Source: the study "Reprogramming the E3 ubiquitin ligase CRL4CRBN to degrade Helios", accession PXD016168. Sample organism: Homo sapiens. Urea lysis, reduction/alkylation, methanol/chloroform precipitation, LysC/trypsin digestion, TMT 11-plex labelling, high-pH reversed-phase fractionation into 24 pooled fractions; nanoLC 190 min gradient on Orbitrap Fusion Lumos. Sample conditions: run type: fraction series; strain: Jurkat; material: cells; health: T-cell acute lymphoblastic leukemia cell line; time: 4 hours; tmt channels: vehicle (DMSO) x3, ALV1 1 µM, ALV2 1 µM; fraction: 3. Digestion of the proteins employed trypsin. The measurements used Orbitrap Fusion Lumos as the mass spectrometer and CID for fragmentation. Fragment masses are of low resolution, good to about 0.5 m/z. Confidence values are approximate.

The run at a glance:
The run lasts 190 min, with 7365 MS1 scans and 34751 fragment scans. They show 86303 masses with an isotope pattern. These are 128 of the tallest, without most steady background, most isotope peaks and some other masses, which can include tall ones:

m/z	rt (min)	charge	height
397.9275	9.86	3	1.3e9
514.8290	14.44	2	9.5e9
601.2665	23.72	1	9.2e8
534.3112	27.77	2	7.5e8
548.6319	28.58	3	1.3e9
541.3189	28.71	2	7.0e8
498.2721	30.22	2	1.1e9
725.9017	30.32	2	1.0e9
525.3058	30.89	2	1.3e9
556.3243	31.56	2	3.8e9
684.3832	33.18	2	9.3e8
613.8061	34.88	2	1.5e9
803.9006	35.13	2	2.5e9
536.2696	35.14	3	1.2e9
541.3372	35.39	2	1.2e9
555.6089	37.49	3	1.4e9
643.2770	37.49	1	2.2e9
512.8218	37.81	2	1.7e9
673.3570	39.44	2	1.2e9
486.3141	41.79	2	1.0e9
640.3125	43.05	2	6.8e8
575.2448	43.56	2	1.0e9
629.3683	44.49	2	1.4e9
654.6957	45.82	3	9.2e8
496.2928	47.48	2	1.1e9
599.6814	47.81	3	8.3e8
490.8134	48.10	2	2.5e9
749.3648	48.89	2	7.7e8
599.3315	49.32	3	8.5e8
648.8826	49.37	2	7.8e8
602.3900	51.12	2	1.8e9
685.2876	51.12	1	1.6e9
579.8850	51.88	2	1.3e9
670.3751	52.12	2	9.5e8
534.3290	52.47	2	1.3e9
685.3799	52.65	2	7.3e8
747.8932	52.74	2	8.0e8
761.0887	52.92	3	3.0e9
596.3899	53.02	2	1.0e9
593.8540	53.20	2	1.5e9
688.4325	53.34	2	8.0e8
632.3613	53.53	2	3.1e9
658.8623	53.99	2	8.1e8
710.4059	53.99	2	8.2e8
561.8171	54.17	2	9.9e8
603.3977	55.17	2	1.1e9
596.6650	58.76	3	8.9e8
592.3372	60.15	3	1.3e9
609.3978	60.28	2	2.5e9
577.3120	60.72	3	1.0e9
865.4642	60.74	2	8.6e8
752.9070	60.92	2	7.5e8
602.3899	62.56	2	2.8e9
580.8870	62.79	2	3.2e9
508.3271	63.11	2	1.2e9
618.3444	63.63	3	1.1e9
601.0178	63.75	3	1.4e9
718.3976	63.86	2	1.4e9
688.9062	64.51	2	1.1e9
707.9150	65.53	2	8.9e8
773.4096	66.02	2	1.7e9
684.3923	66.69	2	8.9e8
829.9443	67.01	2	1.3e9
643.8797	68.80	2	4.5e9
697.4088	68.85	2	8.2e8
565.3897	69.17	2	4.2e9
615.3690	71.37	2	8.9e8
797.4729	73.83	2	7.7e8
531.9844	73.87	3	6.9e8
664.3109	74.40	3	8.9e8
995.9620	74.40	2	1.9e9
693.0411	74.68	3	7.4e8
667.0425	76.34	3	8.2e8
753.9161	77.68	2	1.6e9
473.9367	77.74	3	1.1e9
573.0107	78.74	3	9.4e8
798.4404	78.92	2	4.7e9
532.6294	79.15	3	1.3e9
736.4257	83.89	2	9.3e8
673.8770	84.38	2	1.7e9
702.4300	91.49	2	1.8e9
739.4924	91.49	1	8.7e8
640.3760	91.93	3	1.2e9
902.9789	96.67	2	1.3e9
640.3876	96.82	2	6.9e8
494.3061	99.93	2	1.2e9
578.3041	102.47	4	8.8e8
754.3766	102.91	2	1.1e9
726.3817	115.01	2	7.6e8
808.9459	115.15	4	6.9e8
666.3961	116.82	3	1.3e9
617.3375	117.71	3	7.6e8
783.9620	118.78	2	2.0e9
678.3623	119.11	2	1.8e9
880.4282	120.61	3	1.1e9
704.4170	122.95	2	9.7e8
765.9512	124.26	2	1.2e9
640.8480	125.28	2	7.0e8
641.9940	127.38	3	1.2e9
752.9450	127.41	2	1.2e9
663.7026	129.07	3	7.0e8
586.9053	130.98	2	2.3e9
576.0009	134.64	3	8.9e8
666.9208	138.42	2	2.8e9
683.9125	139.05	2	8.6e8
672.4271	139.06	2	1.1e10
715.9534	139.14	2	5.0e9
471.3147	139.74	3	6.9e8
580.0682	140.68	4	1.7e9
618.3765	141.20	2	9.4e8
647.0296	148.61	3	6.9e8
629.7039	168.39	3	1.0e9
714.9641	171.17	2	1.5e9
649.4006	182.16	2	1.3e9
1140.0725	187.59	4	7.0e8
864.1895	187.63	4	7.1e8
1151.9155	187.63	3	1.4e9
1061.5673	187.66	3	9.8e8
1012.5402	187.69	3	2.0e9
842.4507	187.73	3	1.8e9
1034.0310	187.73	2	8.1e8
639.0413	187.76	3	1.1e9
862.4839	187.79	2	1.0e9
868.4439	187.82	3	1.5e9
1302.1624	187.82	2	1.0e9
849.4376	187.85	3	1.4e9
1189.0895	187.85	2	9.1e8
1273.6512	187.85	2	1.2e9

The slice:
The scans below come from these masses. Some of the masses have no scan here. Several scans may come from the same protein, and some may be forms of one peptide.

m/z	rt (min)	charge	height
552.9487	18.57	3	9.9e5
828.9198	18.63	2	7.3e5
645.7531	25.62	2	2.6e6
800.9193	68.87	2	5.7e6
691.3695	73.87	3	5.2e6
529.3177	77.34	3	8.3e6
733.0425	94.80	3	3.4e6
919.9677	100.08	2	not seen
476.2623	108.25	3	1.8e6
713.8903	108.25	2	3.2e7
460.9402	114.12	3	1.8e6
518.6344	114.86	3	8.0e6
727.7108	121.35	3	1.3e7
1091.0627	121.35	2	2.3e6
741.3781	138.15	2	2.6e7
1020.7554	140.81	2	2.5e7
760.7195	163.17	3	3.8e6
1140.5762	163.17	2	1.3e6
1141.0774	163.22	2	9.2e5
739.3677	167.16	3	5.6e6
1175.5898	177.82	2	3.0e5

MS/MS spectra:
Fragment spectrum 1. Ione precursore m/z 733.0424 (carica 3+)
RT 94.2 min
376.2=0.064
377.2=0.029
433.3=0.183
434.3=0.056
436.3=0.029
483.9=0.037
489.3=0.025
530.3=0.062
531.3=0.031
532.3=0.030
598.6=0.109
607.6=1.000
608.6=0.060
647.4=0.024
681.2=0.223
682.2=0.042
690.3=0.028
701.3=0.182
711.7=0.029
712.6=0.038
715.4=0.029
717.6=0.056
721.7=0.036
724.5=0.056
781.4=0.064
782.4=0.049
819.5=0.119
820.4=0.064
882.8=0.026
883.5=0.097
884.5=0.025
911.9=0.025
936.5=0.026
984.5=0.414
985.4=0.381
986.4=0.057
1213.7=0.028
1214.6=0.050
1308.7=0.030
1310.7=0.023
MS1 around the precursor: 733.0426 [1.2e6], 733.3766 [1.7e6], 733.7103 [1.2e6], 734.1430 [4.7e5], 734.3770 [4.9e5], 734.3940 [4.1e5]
Best candidate: (tmt)-DYM(ox)DTLPPTVGDDVGK(tmt) [fairly confident]
Source protein: Cleavage and polyadenylation specificity factor subunit 6 (CPSF6, Q16630)
Peak labels: 376.2 y1 +K(tmt) | 433.3 y2 +G | 647.4 y4 +DV | 819.5 y6 +GD | 1213.7 y10 | 607.6 y10^2+ | 984.5 b6 | 882.8 b14^2+ | 598.6 y10-H2O^2+ | 1308.7 y11-H2O | 681.2 b10-H2O^2+ | 434.3 y2 M+1 | 820.4 y6 M+1

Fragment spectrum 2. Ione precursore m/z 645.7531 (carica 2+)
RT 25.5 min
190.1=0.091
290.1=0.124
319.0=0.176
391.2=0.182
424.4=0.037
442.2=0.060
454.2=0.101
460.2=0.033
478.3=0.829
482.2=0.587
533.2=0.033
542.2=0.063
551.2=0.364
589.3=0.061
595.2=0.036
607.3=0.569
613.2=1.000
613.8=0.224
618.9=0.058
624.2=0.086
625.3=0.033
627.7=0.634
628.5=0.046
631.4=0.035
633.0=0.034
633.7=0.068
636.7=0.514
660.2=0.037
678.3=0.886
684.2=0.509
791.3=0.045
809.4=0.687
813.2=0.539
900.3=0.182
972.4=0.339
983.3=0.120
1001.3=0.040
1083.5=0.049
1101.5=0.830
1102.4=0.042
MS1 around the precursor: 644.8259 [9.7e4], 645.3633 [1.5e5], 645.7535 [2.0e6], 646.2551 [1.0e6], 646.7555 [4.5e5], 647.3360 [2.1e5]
Best candidate: (ac)-M(ox)EYMAESTDR [confident]
Source protein: 60S ribosomal export protein NMD3 (NMD3, Q96D46)
Peak labels: 290.1 y2 +DR | 391.2 y3 +T | 478.3 y4 +S | 607.3 y5 +E | 678.3 y6 +A | 809.4 y7 +M | 972.4 y8 +Y | 1101.5 y9 +E | 551.2 y9^2+ | 190.1 b1 +(ac)-M(ox) | 319.0 b2 +E | 482.2 b3 +Y | 613.2 b4 +M | 684.2 b5 +A | 813.2 b6 +E | 900.3 b7 +S | 1001.3 b8 +T | 460.2 y4-H2O | 589.3 y5-H2O | 660.2 y6-H2O | 791.3 y7-H2O | 1083.5 y9-H2O | 542.2 y9-H2O^2+ | 595.2 b4-H2O | 983.3 b8-H2O | 454.2 a3 | 636.7 p-H2O^2+ | 1102.4 y9 M+1

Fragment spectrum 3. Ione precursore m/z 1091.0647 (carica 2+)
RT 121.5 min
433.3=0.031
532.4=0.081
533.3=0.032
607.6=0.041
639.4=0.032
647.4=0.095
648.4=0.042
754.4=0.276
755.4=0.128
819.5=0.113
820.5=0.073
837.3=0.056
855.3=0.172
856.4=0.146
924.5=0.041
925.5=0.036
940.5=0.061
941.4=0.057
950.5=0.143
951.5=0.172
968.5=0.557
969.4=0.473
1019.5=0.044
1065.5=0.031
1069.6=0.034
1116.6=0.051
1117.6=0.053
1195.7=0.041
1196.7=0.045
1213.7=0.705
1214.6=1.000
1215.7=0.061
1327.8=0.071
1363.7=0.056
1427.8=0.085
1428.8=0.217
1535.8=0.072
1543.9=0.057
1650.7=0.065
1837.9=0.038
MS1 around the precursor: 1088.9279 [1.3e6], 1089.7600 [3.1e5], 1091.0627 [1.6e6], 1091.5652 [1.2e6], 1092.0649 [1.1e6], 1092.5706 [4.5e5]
Against scan 1, the neutral mass is about 15.99 Da lighter. Shared peaks include that scan's y2, y4, y6, y10 and y10^2+. Moved by the same mass: scan 1's b6 to 968.5.
Best candidate: (tmt)-DYMDTLPPTVGDDVGK(tmt) [confident]
Source protein: Cleavage and polyadenylation specificity factor subunit 6 (CPSF6, Q16630)
Peak labels: 433.3 y2 +GK(tmt) | 532.4 y3 +V | 647.4 y4 +D | 819.5 y6 +GD | 1019.5 y8 +TV | 1116.6 y9 +P | 1213.7 y10 +P | 607.6 y10^2+ | 1427.8 y12 +TL | 639.4 b3 +(tmt)-DYM | 754.4 b4 +D | 855.3 b5 +T | 968.5 b6 +L | 1065.5 b7 +P | 1195.7 y10-H2O | 1196.7 y10-NH3 | 837.3 b5-H2O | 950.5 b6-H2O | 951.5 b6-NH3 | 940.5 a6 | 533.3 y3 M+1 | 648.4 y4 M+1 | 755.4 b4 M+1 | 820.5 y6 M+1

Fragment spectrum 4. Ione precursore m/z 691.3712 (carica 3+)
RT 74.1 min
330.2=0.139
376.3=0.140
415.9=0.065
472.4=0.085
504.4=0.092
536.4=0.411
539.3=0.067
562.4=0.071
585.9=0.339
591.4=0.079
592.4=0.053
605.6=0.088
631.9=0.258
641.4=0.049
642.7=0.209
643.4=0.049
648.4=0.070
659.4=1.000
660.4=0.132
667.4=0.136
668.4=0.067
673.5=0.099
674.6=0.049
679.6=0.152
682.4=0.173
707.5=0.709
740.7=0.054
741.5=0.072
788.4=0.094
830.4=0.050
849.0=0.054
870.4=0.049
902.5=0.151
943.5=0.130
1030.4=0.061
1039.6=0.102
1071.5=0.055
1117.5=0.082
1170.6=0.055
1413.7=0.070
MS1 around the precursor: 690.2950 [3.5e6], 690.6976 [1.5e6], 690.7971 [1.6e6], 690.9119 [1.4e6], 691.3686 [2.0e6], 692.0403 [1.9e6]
Best candidate: (tmt)-HGN(deam)QYIQVNEPWK(tmt) [fairly confident]; alternatively (tmt)-HGNQ(deam)YIQVNEPWK(tmt) [doubtful]
Source protein: Methionine--tRNA ligase, cytoplasmic (MARS1, P56192)
Peak labels (first sequence): 376.3 y1 +K(tmt) | 562.4 y2 +W | 659.4 y3 +P | 330.2 y3^2+ | 788.4 y4 +E | 902.5 y5 +N | 539.3 b3 +(tmt)-HGN(deam) | 667.4 b4 +Q | 830.4 b5 +Y | 415.9 b5^2+ | 943.5 b6 +I | 472.4 b6^2+ | 1071.5 b7 +Q | 536.4 b7^2+ | 1170.6 b8 +V | 585.9 b8^2+ | 642.7 b9^2+ +N | 1413.7 b10 +E | 707.5 b10^2+ | 849.0 b12^2+ +PW | 641.4 y3-H2O | 660.4 y3 M+1 | 668.4 b4 M+1

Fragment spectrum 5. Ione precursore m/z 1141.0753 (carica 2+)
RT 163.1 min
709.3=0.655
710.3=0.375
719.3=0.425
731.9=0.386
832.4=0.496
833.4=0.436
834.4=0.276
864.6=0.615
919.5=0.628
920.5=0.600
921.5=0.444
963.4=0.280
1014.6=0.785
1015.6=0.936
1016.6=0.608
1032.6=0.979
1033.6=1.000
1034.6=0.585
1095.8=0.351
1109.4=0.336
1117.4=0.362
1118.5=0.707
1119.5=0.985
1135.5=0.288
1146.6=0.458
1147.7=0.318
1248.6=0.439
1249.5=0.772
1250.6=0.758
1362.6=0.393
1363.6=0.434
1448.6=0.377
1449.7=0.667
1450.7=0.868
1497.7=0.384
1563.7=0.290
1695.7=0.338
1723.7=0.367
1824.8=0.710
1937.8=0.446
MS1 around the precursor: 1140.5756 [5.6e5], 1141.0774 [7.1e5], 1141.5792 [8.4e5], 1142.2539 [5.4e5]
Best candidate: (tmt)-DITC(cam)LSLLPVTEASEC(cam)SR at M+1 [fairly confident]
Source protein: Zinc finger protein 410 (ZNF410, Q86VK4)
Peak labels: 709.3 y6 | 1135.5 y10 | 1248.6 y11 +L | 1448.6 y13 +SL | 719.3 b4 | 832.4 b5 +L | 919.5 b6 +S | 1032.6 b7 +L | 1014.6 b7-H2O | 710.3 y6 M+1

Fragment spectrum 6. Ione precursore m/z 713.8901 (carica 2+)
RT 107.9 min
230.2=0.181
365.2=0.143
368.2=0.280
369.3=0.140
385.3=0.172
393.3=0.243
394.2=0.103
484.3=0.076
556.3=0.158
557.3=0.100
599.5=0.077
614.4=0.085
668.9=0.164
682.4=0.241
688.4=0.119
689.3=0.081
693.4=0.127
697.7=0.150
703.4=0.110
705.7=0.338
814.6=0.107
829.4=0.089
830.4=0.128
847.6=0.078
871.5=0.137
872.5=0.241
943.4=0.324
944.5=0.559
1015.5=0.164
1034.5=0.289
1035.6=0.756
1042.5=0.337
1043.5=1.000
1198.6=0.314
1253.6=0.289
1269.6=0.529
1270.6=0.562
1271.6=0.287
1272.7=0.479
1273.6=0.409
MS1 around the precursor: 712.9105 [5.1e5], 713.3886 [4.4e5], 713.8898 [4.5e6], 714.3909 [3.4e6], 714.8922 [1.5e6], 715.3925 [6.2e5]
Best candidate: (tmt)-YYC(cam)LNVPLR [confident]
Source protein: Histone deacetylase 3 (HDAC3, O15379)
Peak labels: 385.3 y3 +PLR | 484.3 y4 +V | 871.5 y7 +C(cam)LN | 1034.5 y8 +Y | 393.3 b1 +(tmt)-Y | 556.3 b2 +Y | 829.4 b4 +C(cam)L | 943.4 b5 +N | 1042.5 b6 +V | 368.2 y3-NH3 | 693.4 y6-H2O | 365.2 a1 | 688.4 a3

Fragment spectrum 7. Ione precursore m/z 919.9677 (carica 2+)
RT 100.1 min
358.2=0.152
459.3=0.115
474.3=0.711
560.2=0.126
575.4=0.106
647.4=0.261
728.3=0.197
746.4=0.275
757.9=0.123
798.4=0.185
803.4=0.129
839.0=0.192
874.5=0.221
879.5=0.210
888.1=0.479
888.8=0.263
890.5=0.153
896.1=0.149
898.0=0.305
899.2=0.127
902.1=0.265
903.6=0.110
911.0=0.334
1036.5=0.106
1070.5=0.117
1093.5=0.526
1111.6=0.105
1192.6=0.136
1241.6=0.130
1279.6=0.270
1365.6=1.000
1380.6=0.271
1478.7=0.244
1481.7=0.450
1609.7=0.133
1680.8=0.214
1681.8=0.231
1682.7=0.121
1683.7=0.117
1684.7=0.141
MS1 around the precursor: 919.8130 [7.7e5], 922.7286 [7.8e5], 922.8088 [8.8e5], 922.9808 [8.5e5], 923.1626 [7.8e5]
Best candidate: (tmt)-QTTSVGSSC(cam)LDLWR [confident]
Source protein: Fanconi anemia group G protein (FANCG, O15287)
Peak labels: 474.3 y3 +LWR | 1036.5 y8 | 1093.5 y9 +G | 1192.6 y10 +V | 1279.6 y11 +S | 1380.6 y12 +T | 1481.7 y13 +T | 358.2 b1 +(tmt)-Q | 459.3 b2 +T | 560.2 b3 +T | 647.4 b4 +S | 746.4 b5 +V | 803.4 b6 +G | 890.5 b7 +S | 1365.6 b11 | 1478.7 b12 +L | 728.3 b5-H2O | 911.0 p-H2O^2+

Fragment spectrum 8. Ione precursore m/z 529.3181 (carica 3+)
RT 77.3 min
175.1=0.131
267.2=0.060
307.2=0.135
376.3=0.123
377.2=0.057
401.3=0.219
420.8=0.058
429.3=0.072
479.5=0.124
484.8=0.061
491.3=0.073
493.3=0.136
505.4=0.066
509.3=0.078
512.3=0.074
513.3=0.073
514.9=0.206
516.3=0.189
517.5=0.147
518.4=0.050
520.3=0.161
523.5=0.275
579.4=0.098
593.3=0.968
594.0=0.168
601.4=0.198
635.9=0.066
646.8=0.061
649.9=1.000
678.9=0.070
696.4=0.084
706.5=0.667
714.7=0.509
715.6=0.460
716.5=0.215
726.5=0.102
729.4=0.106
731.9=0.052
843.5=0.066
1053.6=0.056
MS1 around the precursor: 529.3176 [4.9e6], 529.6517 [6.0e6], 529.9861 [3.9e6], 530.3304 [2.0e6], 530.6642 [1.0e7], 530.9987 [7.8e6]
Best candidate: (tmt)-FRPLNQAEILR [confident]
Source protein: Kinesin heavy chain isoform 5A (KIF5A, Q12840)
Peak labels: 175.1 y1 +R | 401.3 y3 +IL | 601.4 y5 +AE | 729.4 y6 +Q | 843.5 y7 +N | 1053.6 y9 +PL | 267.2 b2^2+ +(tmt)-FR | 429.3 b5^2+ +PLN | 493.3 b6^2+ +Q | 593.3 b8^2+ +AE | 649.9 b9^2+ +I | 706.5 b10^2+ +L | 512.3 y4-H2O | 516.3 b2-NH3 | 726.5 b4-NH3 | 505.4 a2 | 523.5 p-H2O^3+

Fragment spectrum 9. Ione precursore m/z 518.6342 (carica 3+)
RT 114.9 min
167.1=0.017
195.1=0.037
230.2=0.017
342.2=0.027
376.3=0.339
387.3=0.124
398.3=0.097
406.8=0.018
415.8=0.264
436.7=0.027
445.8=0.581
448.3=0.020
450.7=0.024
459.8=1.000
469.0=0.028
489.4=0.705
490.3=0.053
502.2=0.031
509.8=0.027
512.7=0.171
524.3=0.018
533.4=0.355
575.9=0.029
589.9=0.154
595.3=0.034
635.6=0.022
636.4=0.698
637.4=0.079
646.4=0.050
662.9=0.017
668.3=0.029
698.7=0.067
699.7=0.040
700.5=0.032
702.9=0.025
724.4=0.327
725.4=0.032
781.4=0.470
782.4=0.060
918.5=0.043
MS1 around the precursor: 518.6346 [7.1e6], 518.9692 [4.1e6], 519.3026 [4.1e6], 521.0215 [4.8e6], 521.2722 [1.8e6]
Best candidate: (tmt)-AFFEGHFLK(tmt) [confident]
Source protein: FHF complex subunit HOOK interacting protein 2A (FHIP2A, Q5W0V3)
Peak labels: 376.3 y1 +K(tmt) | 489.4 y2 +L | 636.4 y3 +F | 387.3 y4^2+ +H | 415.8 y5^2+ +G | 448.3 b2 +(tmt)-AF | 595.3 b3 +F | 724.4 b4 +E | 781.4 b5 +G | 918.5 b6 +H | 459.8 b6^2+ | 533.4 b7^2+ +F | 589.9 b8^2+ +L | 450.7 b6-H2O^2+ | 512.7 p-H2O^3+ | 490.3 y2 M+1 | 637.4 y3 M+1 | 725.4 b4 M+1 | 782.4 b5 M+1

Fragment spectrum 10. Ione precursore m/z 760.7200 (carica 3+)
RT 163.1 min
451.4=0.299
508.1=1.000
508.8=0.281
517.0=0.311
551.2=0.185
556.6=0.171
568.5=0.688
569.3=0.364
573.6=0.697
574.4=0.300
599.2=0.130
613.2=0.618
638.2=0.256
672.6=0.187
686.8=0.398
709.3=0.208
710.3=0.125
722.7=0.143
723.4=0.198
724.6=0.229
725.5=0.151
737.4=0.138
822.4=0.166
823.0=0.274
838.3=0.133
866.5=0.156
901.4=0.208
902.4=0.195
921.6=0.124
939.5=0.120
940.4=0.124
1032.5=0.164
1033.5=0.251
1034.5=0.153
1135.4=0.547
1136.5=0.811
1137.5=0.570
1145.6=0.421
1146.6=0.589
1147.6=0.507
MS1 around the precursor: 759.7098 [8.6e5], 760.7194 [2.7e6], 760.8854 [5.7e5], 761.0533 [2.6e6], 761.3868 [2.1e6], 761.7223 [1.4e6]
Best candidate: (tmt)-DITC(cam)LSLLPVTEASEC(cam)SR [fairly confident]
Source protein: Zinc finger protein 410 (ZNF410, Q86VK4)
Peak labels: 551.2 y4 | 638.2 y5 +S | 709.3 y6 +A | 838.3 y7 +E | 939.5 y8 +T | 1135.4 y10 +PV | 568.5 y10^2+ | 1032.5 b7 | 1145.6 b8 +L | 822.4 b13^2+ | 901.4 b6-H2O | 710.3 y6 M+1

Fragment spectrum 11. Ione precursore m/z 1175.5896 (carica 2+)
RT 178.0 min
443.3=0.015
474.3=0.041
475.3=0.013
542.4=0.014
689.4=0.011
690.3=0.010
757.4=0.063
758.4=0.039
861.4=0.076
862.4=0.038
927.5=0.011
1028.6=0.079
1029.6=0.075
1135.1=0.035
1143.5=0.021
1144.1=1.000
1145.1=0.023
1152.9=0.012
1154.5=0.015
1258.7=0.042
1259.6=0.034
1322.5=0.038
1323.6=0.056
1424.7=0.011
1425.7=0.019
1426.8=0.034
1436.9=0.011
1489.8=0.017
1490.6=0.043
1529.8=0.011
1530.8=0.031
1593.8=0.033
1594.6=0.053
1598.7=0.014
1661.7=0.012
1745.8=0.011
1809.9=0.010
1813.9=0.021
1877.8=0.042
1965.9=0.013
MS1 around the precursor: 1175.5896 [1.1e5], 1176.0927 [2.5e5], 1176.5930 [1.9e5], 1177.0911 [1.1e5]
Best candidate: (tmt)-GVGVFGDM(ox)AQDTGIPADIWR [fairly confident]
Source protein: Methionine--tRNA ligase, cytoplasmic (MARS1, P56192)
Peak labels: 474.3 y3 +IWR | 757.4 y6 +PAD | 927.5 y8 +GI | 1028.6 y9 +T | 1143.5 y10 +D | 443.3 b3 +(tmt)-GVG | 542.4 b4 +V | 861.4 b7 +FGD | 1322.5 b11 | 1593.8 b14 +TGI | 475.3 y3 M+1 | 758.4 y6 M+1 | 862.4 b7 M+1

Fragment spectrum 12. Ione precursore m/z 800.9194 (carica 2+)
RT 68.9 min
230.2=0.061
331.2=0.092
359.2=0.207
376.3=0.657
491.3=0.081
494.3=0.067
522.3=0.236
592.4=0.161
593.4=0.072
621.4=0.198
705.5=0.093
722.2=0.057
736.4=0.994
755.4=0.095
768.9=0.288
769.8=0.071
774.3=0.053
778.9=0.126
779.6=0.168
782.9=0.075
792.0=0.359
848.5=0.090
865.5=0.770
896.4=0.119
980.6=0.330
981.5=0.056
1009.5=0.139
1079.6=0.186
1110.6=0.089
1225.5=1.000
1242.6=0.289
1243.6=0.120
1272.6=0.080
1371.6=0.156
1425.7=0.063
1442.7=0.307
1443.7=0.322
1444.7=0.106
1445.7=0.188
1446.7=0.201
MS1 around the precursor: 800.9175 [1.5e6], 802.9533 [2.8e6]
Best candidate: (tmt)-EYVDC(cam)LTDK(tmt) [confident]
Source protein: Interferon-related developmental regulator 2 (IFRD2, Q12894)
Peak labels: 376.3 y1 +K(tmt) | 491.3 y2 +D | 592.4 y3 +T | 705.5 y4 +L | 865.5 y5 +C(cam) | 980.6 y6 +D | 1079.6 y7 +V | 1242.6 y8 +Y | 359.2 b1 +(tmt)-E | 522.3 b2 +Y | 621.4 b3 +V | 736.4 b4 +D | 896.4 b5 +C(cam) | 1009.5 b6 +L | 1110.6 b7 +T | 1225.5 b8 +D | 848.5 y5-NH3 | 331.2 a1 | 494.3 a2 | 792.0 p-H2O^2+ | 1243.6 y8 M+1

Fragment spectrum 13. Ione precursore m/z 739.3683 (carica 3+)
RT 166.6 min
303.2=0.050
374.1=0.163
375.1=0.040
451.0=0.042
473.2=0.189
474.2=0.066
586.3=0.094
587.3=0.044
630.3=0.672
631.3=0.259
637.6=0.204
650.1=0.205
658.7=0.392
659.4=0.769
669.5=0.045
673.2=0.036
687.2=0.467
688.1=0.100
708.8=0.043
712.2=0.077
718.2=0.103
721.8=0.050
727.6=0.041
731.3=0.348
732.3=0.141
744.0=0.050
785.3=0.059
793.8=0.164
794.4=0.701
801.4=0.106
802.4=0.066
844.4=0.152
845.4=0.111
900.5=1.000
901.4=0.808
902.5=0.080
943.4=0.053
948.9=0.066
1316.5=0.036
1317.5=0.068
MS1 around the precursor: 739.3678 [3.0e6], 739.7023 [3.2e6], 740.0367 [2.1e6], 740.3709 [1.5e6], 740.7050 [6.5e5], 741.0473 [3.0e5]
Best candidate: (tmt)-FFGGYVPEM(ox)VLTPDDQR [fairly confident]
Source protein: Methionine--tRNA ligase, cytoplasmic (MARS1, P56192)
Peak labels: 303.2 y2 +QR | 630.3 y5 +PDD | 731.3 y6 +T | 844.4 y7 +L | 943.4 y8 +V | 1316.5 y11 +PEM(ox) | 658.7 y11^2+ | 708.8 y12^2+ +V | 801.4 b5 | 900.5 b6 +V | 637.6 b9^2+ +PEM(ox) | 687.2 b10^2+ +V | 793.8 b12^2+ +LT | 650.1 y11-H2O^2+ | 631.3 y5 M+1 | 732.3 y6 M+1 | 802.4 b5 M+1

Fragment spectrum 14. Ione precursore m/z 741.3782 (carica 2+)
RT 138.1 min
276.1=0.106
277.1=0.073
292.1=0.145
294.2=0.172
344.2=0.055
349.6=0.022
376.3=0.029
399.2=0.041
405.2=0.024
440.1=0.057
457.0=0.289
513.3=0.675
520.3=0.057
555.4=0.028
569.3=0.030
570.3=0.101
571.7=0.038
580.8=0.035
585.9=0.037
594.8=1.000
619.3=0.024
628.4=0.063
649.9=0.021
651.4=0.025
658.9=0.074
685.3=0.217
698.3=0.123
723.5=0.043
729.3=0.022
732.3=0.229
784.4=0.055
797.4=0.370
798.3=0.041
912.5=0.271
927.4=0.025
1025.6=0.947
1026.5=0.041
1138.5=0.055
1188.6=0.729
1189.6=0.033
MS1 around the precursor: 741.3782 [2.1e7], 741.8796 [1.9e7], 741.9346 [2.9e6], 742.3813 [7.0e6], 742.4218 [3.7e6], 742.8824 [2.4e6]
Best candidate: (tmt)-NPEQVDLYQF [fairly confident]
Source protein: Methionine--tRNA ligase, cytoplasmic (MARS1, P56192)
Peak labels: 294.2 y2 +QF | 685.3 y5 +DLY | 784.4 y6 +V | 1138.5 y9 +PEQ | 344.2 b1 +(tmt)-N | 698.3 b4 +PEQ | 797.4 b5 +V | 1025.6 b7 +DL | 1188.6 b8 +Y | 276.1 y2-H2O | 440.1 y3-NH3 | 570.3 y4 or b3 | 912.5 y7 or b6 | 732.3 p-H2O^2+ | 798.3 b5 M+1 | 1026.5 b7 M+1 | 1189.6 b8 M+1

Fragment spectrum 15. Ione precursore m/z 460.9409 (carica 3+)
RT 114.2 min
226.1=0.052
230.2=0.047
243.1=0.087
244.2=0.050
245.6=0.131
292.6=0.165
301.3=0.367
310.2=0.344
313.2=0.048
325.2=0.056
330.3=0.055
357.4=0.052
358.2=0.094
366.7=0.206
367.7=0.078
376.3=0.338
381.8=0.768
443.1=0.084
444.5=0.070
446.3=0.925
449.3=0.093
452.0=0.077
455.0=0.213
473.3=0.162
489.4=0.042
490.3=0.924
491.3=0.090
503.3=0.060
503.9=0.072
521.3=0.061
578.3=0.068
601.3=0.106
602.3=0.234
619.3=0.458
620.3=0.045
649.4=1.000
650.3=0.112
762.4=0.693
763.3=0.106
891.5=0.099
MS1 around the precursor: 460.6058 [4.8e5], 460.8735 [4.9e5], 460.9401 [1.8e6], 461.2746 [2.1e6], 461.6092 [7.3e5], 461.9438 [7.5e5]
Best candidate: (tmt)-M(ox)LEIC(cam)LK(tmt) [fairly confident]
Source protein: Tyrosine-protein kinase ABL1 (ABL1, P00519)
Peak labels: 376.3 y1 +K(tmt) | 489.4 y2 +L | 649.4 y3 +C(cam) | 325.2 y3^2+ | 762.4 y4 +I | 381.8 y4^2+ | 891.5 y5 +E | 446.3 y5^2+ | 490.3 b2 +(tmt)-M(ox)L | 619.3 b3 +E | 310.2 b3^2+ | 366.7 b4^2+ +I | 473.3 b2-NH3 | 601.3 b3-H2O | 602.3 b3-NH3 | 245.6 b2^2+ or y2^2+ | 455.0 p-H2O^3+ | 491.3 b2 M+1 | 620.3 b3 M+1 | 650.3 y3 M+1 | 763.3 y4 M+1

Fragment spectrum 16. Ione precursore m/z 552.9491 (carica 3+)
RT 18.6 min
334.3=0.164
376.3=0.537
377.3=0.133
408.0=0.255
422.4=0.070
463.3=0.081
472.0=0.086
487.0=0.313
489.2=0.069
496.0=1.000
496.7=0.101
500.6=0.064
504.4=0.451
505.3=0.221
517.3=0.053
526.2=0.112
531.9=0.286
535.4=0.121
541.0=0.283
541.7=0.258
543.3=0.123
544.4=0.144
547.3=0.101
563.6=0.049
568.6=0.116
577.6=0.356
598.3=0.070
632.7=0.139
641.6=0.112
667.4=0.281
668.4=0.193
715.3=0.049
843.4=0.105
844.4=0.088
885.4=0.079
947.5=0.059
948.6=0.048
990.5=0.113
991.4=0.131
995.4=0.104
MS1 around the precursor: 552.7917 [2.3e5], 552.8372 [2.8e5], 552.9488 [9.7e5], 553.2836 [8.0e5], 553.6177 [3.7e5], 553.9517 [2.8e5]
Best candidate: (tmt)-DPTN(deam)GQM(ox)YQK(tmt) [fairly confident]
Source protein: Ubiquitin conjugation factor E4 A (UBE4A, Q14139)
Peak labels: 376.3 y1 +K(tmt) | 504.4 y2 +Q | 667.4 y3 +Y | 334.3 y3^2+ | 408.0 y4^2+ +M(ox) | 472.0 y5^2+ +Q | 500.6 y6^2+ +G | 543.3 b3 +(tmt)-DPT | 715.3 b5 +N(deam)G | 843.4 b6 +Q | 422.4 b6^2+ | 990.5 b7 +M(ox) | 496.0 b7^2+ | 577.6 b8^2+ +Y | 487.0 b7-H2O^2+ | 547.3 p-H2O^3+ | 377.3 y1 M+1

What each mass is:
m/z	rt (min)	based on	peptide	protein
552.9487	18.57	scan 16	(tmt)-DPTN(deam)GQM(ox)YQK(tmt)	UBE4A
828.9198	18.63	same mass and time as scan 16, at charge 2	(tmt)-DPTN(deam)GQM(ox)YQK(tmt)	UBE4A
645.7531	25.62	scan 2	(ac)-M(ox)EYMAESTDR	NMD3
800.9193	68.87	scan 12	(tmt)-EYVDC(cam)LTDK(tmt)	IFRD2
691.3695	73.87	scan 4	(tmt)-HGN(deam)QYIQVNEPWK(tmt) (site uncertain)	MARS1
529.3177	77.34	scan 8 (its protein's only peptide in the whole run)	(tmt)-FRPLNQAEILR	KIF5A (rests on one peptide)
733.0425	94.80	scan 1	(tmt)-DYM(ox)DTLPPTVGDDVGK(tmt)	CPSF6
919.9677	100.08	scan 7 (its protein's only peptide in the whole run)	(tmt)-QTTSVGSSC(cam)LDLWR	FANCG (rests on one peptide)
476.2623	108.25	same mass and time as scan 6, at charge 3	(tmt)-YYC(cam)LNVPLR	HDAC3
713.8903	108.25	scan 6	(tmt)-YYC(cam)LNVPLR	HDAC3
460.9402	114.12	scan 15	(tmt)-M(ox)LEIC(cam)LK(tmt)	ABL1
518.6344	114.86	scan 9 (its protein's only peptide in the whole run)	(tmt)-AFFEGHFLK(tmt)	FHIP2A (rests on one peptide)
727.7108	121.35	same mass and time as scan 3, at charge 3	(tmt)-DYMDTLPPTVGDDVGK(tmt)	CPSF6
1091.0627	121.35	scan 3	(tmt)-DYMDTLPPTVGDDVGK(tmt)	CPSF6
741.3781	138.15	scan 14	(tmt)-NPEQVDLYQF	MARS1
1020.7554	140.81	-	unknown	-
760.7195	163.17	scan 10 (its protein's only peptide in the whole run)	(tmt)-DITC(cam)LSLLPVTEASEC(cam)SR	ZNF410 (rests on one peptide)
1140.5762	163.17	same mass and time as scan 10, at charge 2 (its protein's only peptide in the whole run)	(tmt)-DITC(cam)LSLLPVTEASEC(cam)SR	ZNF410 (rests on one peptide)
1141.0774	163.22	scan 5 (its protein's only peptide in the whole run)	(tmt)-DITC(cam)LSLLPVTEASEC(cam)SR at M+1	ZNF410 (rests on one peptide)
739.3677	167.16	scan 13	(tmt)-FFGGYVPEM(ox)VLTPDDQR	MARS1
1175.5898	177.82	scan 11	(tmt)-GVGVFGDM(ox)AQDTGIPADIWR	MARS1

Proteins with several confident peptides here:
- Scans 4, 11, 13 and 14: 4 peptides of Methionine--tRNA ligase, cytoplasmic (MARS1, P56192). These scans cover residues 542-551, 599-618, 664-680 and 714-726 of its 900 residues.